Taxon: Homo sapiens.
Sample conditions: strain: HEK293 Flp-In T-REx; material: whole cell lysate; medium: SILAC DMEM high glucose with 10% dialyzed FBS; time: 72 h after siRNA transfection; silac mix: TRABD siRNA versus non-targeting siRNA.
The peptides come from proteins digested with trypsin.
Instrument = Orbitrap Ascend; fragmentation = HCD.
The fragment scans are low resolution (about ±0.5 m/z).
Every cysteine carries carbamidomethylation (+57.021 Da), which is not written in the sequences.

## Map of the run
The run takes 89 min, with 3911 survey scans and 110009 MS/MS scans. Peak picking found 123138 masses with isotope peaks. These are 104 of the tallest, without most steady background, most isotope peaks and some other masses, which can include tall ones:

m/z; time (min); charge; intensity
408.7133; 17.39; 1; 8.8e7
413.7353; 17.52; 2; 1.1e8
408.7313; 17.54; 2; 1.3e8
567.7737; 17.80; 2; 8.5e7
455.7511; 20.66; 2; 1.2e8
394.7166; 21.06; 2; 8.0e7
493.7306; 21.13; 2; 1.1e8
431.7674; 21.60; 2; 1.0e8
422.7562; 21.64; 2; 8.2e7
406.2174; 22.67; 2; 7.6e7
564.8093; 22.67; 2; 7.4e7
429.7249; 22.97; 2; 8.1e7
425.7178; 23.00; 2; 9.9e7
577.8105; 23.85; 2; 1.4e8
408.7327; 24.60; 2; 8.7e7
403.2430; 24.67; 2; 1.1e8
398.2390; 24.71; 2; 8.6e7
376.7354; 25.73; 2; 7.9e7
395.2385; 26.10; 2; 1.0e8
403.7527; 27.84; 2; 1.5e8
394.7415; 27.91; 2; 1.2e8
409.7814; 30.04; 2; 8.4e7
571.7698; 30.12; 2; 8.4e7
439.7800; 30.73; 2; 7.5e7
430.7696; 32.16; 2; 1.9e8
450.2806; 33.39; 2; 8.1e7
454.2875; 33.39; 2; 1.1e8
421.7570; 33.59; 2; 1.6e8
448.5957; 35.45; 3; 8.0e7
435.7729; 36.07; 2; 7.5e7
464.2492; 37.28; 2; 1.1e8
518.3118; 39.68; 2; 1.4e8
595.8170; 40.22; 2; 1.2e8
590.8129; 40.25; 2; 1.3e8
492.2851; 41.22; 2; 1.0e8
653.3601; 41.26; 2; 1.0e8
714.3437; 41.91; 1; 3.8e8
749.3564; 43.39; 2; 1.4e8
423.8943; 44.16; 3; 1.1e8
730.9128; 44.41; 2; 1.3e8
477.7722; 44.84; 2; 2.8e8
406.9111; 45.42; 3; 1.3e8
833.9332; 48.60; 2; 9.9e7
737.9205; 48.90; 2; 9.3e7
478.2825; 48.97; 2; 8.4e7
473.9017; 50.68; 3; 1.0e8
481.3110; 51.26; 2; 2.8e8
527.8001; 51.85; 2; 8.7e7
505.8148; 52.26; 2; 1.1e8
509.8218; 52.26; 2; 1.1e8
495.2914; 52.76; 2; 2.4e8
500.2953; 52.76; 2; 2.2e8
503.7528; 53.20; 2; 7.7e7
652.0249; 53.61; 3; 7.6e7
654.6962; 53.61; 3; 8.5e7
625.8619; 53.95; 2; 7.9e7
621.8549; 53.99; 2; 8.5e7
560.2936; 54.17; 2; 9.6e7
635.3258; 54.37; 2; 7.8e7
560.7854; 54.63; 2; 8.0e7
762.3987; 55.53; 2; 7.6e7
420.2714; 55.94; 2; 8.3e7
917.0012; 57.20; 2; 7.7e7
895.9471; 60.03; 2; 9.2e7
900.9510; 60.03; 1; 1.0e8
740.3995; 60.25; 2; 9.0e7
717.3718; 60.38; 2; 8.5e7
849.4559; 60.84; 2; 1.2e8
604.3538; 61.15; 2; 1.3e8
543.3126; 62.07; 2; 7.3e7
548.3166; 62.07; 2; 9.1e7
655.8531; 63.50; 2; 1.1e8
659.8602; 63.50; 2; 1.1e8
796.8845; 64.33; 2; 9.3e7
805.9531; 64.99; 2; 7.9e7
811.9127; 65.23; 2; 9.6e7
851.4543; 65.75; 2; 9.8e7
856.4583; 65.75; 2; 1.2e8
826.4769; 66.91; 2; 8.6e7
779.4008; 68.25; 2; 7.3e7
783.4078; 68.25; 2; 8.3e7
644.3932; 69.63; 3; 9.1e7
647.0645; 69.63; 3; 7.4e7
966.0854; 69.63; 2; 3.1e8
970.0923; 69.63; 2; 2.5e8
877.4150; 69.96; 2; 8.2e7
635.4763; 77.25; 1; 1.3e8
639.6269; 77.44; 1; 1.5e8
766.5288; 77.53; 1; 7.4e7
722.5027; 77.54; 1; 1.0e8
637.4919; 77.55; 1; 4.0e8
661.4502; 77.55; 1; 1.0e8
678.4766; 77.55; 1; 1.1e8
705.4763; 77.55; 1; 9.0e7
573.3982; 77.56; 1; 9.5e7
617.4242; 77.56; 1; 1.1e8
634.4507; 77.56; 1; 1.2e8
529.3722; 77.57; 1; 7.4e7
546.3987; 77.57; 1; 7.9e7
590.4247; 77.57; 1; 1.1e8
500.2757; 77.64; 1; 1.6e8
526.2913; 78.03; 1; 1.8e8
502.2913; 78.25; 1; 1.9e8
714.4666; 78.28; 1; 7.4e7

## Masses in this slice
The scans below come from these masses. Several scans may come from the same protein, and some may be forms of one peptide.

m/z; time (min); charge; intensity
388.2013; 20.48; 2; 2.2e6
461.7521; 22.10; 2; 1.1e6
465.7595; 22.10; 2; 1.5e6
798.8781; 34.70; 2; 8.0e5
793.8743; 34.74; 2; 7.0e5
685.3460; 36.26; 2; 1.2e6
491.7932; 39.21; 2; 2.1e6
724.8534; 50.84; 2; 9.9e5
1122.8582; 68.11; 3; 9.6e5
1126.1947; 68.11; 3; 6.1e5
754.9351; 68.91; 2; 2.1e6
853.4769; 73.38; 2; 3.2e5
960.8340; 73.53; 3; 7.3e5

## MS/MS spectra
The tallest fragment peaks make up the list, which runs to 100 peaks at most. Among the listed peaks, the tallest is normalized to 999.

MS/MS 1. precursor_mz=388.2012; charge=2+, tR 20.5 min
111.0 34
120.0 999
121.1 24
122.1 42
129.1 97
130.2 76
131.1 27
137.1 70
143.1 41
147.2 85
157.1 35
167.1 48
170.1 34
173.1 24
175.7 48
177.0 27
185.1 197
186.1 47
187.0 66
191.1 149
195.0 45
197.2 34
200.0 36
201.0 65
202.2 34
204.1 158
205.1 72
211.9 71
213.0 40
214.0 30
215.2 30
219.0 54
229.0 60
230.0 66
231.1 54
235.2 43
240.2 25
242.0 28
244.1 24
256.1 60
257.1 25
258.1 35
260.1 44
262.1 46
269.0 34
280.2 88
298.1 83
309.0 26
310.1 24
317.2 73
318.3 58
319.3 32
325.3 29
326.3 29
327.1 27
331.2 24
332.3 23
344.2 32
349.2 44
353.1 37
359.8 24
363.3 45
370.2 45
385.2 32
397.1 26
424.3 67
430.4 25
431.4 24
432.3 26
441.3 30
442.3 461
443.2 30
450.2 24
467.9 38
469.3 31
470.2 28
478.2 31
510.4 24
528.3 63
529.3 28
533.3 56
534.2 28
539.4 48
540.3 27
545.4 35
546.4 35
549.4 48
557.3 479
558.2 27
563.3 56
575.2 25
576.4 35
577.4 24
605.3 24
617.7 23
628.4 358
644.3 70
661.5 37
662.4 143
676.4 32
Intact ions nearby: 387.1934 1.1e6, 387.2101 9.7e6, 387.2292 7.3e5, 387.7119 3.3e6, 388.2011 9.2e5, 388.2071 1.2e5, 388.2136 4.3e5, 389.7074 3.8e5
Possible sequences:
1) FADGSIR[Label:13C(6)15N(4)] (99%)
Ions assigned: y1 185.1; y2 298.1; y3 385.2; y4 442.3; y5 557.3; y6 628.4; b5 478.2; y2-H2O 280.2; y4-H2O 424.3; a2 191.1; y4 13C 443.2; y5 13C 558.2

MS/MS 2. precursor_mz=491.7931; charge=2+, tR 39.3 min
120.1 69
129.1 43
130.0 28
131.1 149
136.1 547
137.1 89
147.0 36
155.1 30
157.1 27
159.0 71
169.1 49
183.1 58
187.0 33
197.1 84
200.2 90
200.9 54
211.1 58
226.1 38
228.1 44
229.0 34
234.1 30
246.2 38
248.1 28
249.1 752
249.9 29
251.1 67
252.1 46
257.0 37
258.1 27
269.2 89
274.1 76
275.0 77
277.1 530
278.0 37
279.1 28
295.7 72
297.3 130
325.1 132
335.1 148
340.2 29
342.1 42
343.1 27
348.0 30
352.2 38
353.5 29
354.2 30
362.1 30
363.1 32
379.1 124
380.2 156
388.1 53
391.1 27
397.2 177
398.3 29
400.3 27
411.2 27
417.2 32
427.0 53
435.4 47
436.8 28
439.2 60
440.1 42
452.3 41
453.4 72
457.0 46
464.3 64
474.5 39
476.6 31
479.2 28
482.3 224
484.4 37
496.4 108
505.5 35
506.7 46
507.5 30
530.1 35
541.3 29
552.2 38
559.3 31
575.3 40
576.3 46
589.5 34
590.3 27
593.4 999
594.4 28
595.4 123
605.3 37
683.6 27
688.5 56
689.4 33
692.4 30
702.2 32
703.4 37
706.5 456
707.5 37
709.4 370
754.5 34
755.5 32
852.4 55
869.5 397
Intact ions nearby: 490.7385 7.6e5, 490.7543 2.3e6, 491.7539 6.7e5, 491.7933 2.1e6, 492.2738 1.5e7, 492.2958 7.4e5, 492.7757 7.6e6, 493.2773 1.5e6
Possible sequences:
1) LYLPVQNK[Label:13C(6)15N(2)] (99%)
Ions assigned: y1 155.1; y2 269.2; y3 397.2; y4 496.4; y5 593.4; y5^2+ 297.3; y6 706.5; y7 869.5; b2 277.1; y3-NH3 380.2; a2 or y4^2+ 249.1; imm(Y) 136.1; y3 13C 398.3; y5 13C 594.4; y6 13C 707.5

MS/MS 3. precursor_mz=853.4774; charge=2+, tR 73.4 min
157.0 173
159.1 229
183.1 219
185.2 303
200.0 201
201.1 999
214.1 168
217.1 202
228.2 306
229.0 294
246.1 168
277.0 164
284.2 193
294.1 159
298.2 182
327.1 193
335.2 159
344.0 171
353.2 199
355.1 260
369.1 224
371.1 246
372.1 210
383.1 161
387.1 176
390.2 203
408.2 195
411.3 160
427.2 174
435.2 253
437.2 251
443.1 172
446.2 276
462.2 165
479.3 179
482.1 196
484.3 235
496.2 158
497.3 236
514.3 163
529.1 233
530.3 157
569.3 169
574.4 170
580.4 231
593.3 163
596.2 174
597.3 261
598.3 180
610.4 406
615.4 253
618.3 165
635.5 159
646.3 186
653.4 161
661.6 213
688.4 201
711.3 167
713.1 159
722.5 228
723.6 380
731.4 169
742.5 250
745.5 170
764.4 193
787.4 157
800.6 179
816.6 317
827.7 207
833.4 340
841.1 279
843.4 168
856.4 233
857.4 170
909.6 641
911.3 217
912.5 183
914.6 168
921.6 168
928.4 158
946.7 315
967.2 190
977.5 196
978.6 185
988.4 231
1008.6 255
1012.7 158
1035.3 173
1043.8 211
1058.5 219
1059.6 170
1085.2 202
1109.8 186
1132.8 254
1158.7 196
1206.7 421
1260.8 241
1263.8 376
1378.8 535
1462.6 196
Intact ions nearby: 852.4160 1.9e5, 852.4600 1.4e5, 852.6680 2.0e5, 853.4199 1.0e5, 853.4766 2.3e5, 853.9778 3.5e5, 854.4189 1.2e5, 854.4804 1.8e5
Possible sequences:
1) DIVDGPTVWLLQLAR[Label:13C(6)15N(4)] (99%)
Ions assigned: y1 185.2; y3 369.1; y4 497.3; y5 610.4; y6 723.6; y7 909.6; y8 1008.6; y9 1109.8; y10 1206.7; y11 1263.8; y12 1378.8; b4 443.1; b6 597.3; y4-H2O 479.3; a2 201.1; a6 569.3; imm(W) 159.1

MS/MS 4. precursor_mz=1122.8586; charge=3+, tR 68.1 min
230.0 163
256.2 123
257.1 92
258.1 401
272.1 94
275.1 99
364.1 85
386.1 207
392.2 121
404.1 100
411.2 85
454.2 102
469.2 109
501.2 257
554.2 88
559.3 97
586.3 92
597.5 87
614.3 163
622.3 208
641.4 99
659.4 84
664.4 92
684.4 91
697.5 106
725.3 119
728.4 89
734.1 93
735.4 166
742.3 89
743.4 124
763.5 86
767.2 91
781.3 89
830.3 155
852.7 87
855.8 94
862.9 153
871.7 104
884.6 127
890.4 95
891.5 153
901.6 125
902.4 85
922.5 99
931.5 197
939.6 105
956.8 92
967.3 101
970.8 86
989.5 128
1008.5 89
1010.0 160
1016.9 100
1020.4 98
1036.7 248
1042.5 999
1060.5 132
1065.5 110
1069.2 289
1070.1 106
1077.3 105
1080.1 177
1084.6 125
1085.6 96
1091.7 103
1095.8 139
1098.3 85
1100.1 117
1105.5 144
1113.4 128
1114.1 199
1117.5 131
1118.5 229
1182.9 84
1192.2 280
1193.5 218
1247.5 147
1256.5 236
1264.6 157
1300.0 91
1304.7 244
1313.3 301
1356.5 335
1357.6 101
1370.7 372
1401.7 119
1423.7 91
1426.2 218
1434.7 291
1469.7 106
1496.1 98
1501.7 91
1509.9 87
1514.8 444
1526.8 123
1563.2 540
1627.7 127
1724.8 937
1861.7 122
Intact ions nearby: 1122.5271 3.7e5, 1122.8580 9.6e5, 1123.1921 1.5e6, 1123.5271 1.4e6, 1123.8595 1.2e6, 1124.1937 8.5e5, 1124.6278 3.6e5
Possible sequences:
1) AGLPCQDLEFVQFHPTGIYGAGCLITEGCR (99%)
Ions assigned: y3 392.2; y5 622.3; y6 735.4; y8 1008.5; y9 1065.5; y11 1193.5; y11^2+ 597.5; y12 1356.5; y13 1469.7; y14 1526.8; y15 1627.7; y16 1724.8; y16^2+ 862.9; y17^2+ 931.5; y19^2+ 1069.2; y21^2+ 1192.2; y22^2+ 1256.5; y23^2+ 1313.3; y24^2+ 1370.7; y25^2+ 1434.7; y26^2+ 1514.8; y27^2+ 1563.2; y27^3+ 1042.5; b7 742.3; b26^2+ 1423.7; b7-NH3 725.3; y20^2+ or y10-H2O 1118.5; y12 13C 1357.6

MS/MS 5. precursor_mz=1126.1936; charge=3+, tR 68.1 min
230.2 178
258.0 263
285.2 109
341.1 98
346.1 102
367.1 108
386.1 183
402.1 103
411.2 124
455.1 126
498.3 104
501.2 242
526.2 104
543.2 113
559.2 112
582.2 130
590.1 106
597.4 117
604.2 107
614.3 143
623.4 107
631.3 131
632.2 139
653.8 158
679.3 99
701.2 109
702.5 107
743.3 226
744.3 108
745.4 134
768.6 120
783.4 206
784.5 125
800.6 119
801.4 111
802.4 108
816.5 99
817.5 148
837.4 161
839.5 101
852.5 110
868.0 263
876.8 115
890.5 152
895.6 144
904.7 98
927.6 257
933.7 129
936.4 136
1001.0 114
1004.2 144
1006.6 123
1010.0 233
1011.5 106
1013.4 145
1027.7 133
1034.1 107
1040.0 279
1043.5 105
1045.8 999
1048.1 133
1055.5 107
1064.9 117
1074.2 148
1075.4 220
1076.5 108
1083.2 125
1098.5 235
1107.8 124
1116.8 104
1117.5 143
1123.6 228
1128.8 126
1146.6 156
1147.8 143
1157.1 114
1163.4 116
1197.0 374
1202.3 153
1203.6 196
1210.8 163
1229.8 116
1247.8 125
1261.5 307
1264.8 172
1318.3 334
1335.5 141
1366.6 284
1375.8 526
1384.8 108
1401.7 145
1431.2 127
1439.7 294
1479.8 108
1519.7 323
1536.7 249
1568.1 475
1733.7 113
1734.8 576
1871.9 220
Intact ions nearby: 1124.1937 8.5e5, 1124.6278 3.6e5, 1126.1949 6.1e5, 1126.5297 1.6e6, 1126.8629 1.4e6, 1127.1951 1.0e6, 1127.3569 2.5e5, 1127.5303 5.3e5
Against scan 4, this peptide measures about 10.01 Da heavier. Moved by the same mass: that scan's y3 to 402.1, y5 to 632.2, y6 to 745.4, y9 to 1075.4, y11 to 1203.6.
Possible sequences:
1) AGLPCQDLEFVQFHPTGIYGAGCLITEGCR[Label:13C(6)15N(4)] (99%)
Ions assigned: y3 402.1; y5 632.2; y6 745.4; y9 1075.4; y10 1146.6; y11 1203.6; y12 1366.6; y13 1479.8; y14 1536.7; y16 1734.8; y16^2+ 868.0; y17 1871.9; y17^2+ 936.4; y18^2+ 1010.0; y19^2+ 1074.2; y20^2+ 1123.6; y21^2+ 1197.0; y22^2+ 1261.5; y23^2+ 1318.3; y24^2+ 1375.8; y25^2+ 1439.7; y26^2+ 1519.7; y27^2+ 1568.1; y27^3+ 1045.8; b8-H2O 837.4; y9 13C 1076.5

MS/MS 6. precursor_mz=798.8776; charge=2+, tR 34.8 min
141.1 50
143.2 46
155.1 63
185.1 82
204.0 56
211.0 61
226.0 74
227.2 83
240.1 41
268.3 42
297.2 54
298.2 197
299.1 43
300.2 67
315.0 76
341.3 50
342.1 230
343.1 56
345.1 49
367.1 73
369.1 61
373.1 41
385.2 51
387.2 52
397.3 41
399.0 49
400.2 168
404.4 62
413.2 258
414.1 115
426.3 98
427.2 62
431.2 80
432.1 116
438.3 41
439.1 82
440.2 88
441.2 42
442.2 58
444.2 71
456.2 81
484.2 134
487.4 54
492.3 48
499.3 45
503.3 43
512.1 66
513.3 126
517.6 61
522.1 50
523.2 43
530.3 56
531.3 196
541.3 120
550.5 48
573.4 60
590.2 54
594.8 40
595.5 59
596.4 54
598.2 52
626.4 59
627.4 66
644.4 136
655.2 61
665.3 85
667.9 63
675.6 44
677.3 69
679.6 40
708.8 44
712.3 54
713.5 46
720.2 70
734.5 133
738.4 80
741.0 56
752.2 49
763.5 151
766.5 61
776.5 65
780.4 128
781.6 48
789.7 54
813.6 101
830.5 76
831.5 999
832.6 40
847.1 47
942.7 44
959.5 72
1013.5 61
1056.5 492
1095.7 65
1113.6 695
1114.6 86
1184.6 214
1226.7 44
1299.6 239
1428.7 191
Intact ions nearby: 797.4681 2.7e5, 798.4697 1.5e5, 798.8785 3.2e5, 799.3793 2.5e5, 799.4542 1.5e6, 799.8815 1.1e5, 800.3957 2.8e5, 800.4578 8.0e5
Possible sequences:
1) APEDAGPQPGSYEIR[Label:13C(6)15N(4)] (99%)
Ions assigned: y1 185.1; y4 590.2; y5 677.3; y6 734.5; y7 831.5; y8 959.5; y9 1056.5; y10 1113.6; y11 1184.6; y13 1428.7; y14^2+ 763.5; b4 413.2; b5 484.2; b6 541.3; b8 766.5; y4-NH3 573.4; a2 141.1; a4 385.2; a5 456.2; a6 513.3; b3 or y2 298.2; y12 or b13 1299.6; y7 13C 832.6; y10 13C 1114.6

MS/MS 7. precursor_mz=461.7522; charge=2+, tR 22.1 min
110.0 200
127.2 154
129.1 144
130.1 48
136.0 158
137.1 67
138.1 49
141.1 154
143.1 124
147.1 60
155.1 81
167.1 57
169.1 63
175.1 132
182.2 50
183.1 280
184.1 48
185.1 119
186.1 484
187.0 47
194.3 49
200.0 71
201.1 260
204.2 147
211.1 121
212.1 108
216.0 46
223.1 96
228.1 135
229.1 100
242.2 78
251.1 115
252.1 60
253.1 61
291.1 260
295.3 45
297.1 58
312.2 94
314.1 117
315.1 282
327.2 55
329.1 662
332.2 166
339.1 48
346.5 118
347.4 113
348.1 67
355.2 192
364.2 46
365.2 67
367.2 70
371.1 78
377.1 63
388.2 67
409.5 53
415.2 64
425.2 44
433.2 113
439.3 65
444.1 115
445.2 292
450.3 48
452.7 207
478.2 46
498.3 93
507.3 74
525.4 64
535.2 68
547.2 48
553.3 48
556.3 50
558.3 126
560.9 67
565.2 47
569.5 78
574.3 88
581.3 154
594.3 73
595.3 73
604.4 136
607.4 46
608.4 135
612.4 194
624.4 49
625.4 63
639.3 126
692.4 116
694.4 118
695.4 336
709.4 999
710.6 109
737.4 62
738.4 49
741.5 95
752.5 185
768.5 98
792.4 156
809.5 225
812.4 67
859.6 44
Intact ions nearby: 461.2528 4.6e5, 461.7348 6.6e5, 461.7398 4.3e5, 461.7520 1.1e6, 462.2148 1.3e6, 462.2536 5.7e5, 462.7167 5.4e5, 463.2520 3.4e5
Possible sequences:
1) LNSYIQGK (99%)
Ions assigned: y1 147.1; y2 204.2; y3 332.2; y4 445.2; y4^2+ 223.1; y5 608.4; y6 695.4; y7 809.5; b2 228.1; b3 315.1; b4 478.2; y1-H2O 129.1; y2-H2O 186.1; y7-NH3 792.4; b2-NH3 211.1; b3-H2O 297.1; b5-NH3 574.3; p-H2O^2+ 452.7; imm(Y) 136.0

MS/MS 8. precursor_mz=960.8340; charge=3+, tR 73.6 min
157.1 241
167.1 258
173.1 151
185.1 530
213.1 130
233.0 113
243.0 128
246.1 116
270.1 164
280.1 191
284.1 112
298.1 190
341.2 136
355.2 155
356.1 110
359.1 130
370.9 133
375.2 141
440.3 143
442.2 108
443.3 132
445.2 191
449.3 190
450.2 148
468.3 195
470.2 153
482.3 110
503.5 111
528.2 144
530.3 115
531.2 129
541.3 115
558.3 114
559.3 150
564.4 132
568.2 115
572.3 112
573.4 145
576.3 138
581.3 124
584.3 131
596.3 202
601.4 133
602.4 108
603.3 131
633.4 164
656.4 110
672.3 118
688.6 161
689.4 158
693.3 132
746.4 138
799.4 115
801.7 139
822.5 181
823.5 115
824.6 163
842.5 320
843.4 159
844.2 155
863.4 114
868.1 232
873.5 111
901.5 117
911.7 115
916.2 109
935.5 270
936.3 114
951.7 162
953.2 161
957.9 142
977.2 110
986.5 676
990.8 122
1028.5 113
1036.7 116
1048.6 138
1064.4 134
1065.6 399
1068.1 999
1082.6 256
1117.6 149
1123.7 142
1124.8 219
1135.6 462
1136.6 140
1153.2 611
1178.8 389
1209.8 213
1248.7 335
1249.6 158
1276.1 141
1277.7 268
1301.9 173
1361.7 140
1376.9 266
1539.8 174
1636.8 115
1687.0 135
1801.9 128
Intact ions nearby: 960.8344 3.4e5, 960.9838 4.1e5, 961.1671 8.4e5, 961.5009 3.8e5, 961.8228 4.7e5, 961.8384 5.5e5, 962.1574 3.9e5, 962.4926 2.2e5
Possible sequences:
1) YDPSIGIYGLDFYVVLGR[Label:13C(6)15N(4)]PGFSIADK[Label:13C(6)15N(2)] (99%)
Ions assigned: y2 270.1; y3 341.2; y5 541.3; y8 842.5; y10 1065.6; y11 1178.8; y12 1277.7; y13 1376.9; y15 1687.0; y16^2+ 901.5; y18^2+ 986.5; y19^2+ 1068.1; y20^2+ 1124.8; y21^2+ 1153.2; y22^2+ 1209.8; y24^2+ 1301.9; b5 576.3; b6 633.4; b7 746.4; y10-NH3 1048.6; b4-H2O 445.2; b5-H2O 558.3; y8 13C 843.4

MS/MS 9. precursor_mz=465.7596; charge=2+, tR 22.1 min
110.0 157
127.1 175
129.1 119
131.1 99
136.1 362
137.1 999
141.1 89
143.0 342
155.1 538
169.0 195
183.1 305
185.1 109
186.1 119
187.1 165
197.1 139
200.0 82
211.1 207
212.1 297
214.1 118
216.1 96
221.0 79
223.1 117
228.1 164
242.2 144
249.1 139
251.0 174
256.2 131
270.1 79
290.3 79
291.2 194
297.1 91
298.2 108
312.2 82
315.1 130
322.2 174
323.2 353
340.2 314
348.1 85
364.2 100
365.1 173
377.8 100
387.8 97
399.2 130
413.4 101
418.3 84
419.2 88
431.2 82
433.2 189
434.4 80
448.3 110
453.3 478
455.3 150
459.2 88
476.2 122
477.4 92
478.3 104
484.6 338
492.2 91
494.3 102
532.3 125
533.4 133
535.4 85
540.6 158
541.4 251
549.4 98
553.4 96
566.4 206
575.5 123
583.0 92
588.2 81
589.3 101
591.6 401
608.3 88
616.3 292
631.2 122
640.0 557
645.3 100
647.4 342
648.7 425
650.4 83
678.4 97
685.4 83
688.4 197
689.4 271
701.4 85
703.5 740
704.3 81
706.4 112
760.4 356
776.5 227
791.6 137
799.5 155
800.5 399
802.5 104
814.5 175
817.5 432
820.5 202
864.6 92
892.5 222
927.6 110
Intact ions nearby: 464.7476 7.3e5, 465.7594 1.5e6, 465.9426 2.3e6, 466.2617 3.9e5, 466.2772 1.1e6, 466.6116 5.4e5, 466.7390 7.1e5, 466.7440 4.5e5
Against scan 7, the neutral mass is about 8.01 Da heavier. Recurring here: scan 7's b2, b3 and b4. Shifted by that mass: scan 7's y1 to 155.1, y2 to 212.1, y3 to 340.2, y4 to 453.3, y5 to 616.3.
Possible sequences:
1) LNSYIQGK[Label:13C(6)15N(2)] (99%)
Ions assigned: y1 155.1; y2 212.1; y3 340.2; y4 453.3; y5 616.3; y6 703.5; y7 817.5; b2 228.1; b3 315.1; b4 478.3; b7 776.5; y1-H2O 137.1; y3-H2O 322.2; y3-NH3 323.2; y6-H2O 685.4; b2-NH3 211.1; b3-H2O 297.1; b3-NH3 298.2; b6-H2O 701.4; imm(Y) 136.1; y6 13C 704.3

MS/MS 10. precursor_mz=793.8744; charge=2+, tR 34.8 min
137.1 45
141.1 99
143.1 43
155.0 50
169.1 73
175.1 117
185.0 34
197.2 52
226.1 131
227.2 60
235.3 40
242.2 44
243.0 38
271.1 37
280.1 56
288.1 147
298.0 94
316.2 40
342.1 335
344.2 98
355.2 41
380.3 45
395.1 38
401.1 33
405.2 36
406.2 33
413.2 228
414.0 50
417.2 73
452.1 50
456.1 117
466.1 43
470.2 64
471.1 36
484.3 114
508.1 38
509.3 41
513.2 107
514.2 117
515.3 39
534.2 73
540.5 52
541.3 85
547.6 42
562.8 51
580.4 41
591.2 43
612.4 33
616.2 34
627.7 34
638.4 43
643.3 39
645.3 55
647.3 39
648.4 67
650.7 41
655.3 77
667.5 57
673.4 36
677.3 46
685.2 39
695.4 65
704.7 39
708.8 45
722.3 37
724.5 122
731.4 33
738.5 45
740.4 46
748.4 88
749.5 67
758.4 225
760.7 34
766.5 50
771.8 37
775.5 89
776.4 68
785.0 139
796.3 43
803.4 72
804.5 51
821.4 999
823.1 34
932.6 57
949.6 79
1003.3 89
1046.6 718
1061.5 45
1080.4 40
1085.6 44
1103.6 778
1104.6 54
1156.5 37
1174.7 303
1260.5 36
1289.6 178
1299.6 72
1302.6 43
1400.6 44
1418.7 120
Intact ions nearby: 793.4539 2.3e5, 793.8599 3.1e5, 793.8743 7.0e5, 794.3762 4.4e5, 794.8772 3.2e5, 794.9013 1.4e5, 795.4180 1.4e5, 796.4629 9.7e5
Compared with scan 6, this peptide measures about 10.01 Da lighter. Recurring here: scan 6's b4, b5, b6 and b8. Moved by the same mass: scan 6's y1 to 175.1, y4 to 580.4, y5 to 667.5, y6 to 724.5, y7 to 821.4.
Possible sequences:
1) APEDAGPQPGSYEIR (99%)
Ions assigned: y1 175.1; y2 288.1; y3 417.2; y4 580.4; y5 667.5; y6 724.5; y7 821.4; y8 949.6; y9 1046.6; y10 1103.6; y11 1174.7; y12 1289.6; y13 1418.7; y14^2+ 758.4; b2 169.1; b3 298.0; b4 413.2; b5 484.3; b6 541.3; b7 638.4; b8 766.5; b13 1299.6; y7-H2O 803.4; y10-H2O 1085.6; y13-H2O 1400.6; b3-H2O 280.1; b4-H2O 395.1; b8-H2O 748.4; a2 141.1; a5 456.1; a6 513.2; p-H2O^2+ 785.0; b4 13C 414.0; y10 13C 1104.6

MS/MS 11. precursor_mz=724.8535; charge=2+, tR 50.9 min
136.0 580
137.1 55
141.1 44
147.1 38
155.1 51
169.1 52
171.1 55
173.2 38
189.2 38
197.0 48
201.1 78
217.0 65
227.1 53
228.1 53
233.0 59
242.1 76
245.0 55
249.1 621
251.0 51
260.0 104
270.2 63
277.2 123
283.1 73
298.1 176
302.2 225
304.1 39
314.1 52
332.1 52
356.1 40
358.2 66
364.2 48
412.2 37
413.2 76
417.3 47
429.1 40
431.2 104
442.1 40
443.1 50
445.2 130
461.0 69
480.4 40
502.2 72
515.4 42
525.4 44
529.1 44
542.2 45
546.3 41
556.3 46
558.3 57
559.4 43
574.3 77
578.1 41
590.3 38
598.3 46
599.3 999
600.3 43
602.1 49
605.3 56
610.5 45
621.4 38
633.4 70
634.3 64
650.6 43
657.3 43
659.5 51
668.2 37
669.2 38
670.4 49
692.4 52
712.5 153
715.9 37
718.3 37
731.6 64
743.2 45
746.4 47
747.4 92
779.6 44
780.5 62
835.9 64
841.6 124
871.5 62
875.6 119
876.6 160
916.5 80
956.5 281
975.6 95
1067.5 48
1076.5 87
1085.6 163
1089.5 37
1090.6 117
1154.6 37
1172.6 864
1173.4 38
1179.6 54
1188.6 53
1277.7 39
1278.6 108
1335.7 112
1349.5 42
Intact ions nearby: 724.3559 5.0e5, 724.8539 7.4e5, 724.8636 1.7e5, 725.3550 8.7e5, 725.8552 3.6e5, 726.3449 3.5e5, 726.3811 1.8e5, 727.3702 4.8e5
Possible sequences:
1) LYSEDELPAEFK[Label:13C(6)15N(2)] (99%)
Ions assigned: y1 155.1; y2 302.2; y3 431.2; y4 502.2; y5 599.3; y6 712.5; y7 841.6; y8 956.5; y9 1085.6; y10 1172.6; y11 1335.7; b2 277.2; b3 364.2; y3-H2O 413.2; y9-H2O 1067.5; y10-H2O 1154.6; b5-H2O 590.3; a2 249.1; imm(Y) 136.0; y5 13C 600.3; y10 13C 1173.4

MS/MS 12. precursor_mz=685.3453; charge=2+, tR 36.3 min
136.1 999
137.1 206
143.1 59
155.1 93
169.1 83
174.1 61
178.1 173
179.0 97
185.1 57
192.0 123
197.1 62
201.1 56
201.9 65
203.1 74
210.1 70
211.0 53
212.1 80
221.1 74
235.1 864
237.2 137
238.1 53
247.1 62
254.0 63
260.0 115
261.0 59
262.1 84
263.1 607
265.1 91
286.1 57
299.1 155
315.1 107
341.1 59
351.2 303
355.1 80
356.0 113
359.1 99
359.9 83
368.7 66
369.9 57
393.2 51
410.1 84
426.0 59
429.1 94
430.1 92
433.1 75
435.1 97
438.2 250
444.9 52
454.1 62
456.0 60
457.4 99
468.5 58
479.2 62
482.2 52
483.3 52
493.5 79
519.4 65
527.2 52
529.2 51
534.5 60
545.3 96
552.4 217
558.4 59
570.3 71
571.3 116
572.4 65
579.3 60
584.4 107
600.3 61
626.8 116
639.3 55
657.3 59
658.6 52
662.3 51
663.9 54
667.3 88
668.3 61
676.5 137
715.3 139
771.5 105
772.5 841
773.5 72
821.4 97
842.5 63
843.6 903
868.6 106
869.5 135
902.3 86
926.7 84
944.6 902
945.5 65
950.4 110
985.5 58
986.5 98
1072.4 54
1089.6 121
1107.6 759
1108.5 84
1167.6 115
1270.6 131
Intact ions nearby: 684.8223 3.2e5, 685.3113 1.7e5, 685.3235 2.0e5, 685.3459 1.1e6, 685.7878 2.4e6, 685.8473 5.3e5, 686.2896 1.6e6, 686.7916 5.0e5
Possible sequences:
1) VYYTAGYNSPVK[Label:13C(6)15N(2)] (99%)
Ions assigned: y1 155.1; y3 351.2; y4 438.2; y5 552.4; y6 715.3; y7 772.5; y8 843.6; y9 944.6; y10 1107.6; y11 1270.6; b2 263.1; b4 527.2; y2-NH3 237.2; y10-H2O 1089.6; a2 235.1; a5 570.3; p-H2O^2+ 676.5; imm(Y) 136.1; y7 13C 773.5; y9 13C 945.5; y10 13C 1108.5

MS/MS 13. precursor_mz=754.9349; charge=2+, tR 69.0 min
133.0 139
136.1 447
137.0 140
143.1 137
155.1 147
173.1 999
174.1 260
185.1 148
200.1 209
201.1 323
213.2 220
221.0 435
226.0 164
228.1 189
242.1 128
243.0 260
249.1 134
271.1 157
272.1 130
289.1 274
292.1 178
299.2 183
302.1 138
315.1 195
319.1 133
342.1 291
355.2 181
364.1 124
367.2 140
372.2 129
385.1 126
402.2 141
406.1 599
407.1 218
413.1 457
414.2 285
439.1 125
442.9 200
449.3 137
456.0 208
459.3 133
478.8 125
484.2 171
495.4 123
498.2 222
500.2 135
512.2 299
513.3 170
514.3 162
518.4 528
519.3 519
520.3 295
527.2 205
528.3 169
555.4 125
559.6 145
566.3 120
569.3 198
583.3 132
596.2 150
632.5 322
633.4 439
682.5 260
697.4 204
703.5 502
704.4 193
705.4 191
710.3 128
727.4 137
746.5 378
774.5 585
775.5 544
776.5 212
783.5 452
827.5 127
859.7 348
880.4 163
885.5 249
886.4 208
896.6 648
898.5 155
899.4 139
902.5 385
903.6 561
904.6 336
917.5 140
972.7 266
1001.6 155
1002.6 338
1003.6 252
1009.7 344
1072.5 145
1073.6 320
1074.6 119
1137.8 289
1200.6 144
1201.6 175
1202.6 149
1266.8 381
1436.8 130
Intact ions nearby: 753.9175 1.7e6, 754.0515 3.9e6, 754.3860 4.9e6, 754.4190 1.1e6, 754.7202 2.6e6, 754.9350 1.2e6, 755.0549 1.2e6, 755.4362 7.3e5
Possible sequences:
1) NQEQLLTLASILR[Label:13C(6)15N(4)] (99%)
Ions assigned: y1 185.1; y4 498.2; y5 569.3; y6 682.5; y7 783.5; y8 896.6; y9 1009.7; y10 1137.8; y11 1266.8; b2 243.0; b3 372.2; b4 500.2; b7 827.5; b2-NH3 226.0; b3-NH3 355.2; b5-NH3 596.2

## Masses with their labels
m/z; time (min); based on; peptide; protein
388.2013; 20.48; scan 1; FADGSIR[Label:13C(6)15N(4)]; SDHA
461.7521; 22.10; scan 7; LNSYIQGK; HEBP2
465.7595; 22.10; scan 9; LNSYIQGK[Label:13C(6)15N(2)]; HEBP2
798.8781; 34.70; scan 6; APEDAGPQPGSYEIR[Label:13C(6)15N(4)]; HEBP2
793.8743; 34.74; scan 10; APEDAGPQPGSYEIR; HEBP2
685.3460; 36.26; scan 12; VYYTAGYNSPVK[Label:13C(6)15N(2)]; HEBP2
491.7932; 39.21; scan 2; LYLPVQNK[Label:13C(6)15N(2)]; CFAP20
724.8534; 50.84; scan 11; LYSEDELPAEFK[Label:13C(6)15N(2)]; CFAP20
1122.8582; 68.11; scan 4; AGLPCQDLEFVQFHPTGIYGAGCLITEGCR; SDHA
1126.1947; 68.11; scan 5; AGLPCQDLEFVQFHPTGIYGAGCLITEGCR[Label:13C(6)15N(4)]; SDHA
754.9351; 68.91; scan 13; NQEQLLTLASILR[Label:13C(6)15N(4)]; HEBP2
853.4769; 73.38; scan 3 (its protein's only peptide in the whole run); DIVDGPTVWLLQLAR[Label:13C(6)15N(4)]; FBXO17 (rests on one peptide)
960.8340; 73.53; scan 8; YDPSIGIYGLDFYVVLGR[Label:13C(6)15N(4)]PGFSIADK[Label:13C(6)15N(2)]; RPL11

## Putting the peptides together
- Scans 1, 4 and 5: 2 peptides of Succinate dehydrogenase [ubiquinone] flavoprotein subunit, mitochondrial (SDHA, P31040). These scans cover residues 283-312 and 501-507 of its 664 residues.
- Scans 2 and 11: 2 peptides of Cilia- and flagella-associated protein 20 (CFAP20, Q9Y6A4). These scans cover residues 171-190 of its 193 residues.
- Scans 6, 7, 9, 10, 12 and 13: 4 peptides of Heme-binding protein 2 (HEBP2, Q9Y5Z4). These scans cover residues 27-41, 69-76, 151-163 and 173-184 of its 205 residues.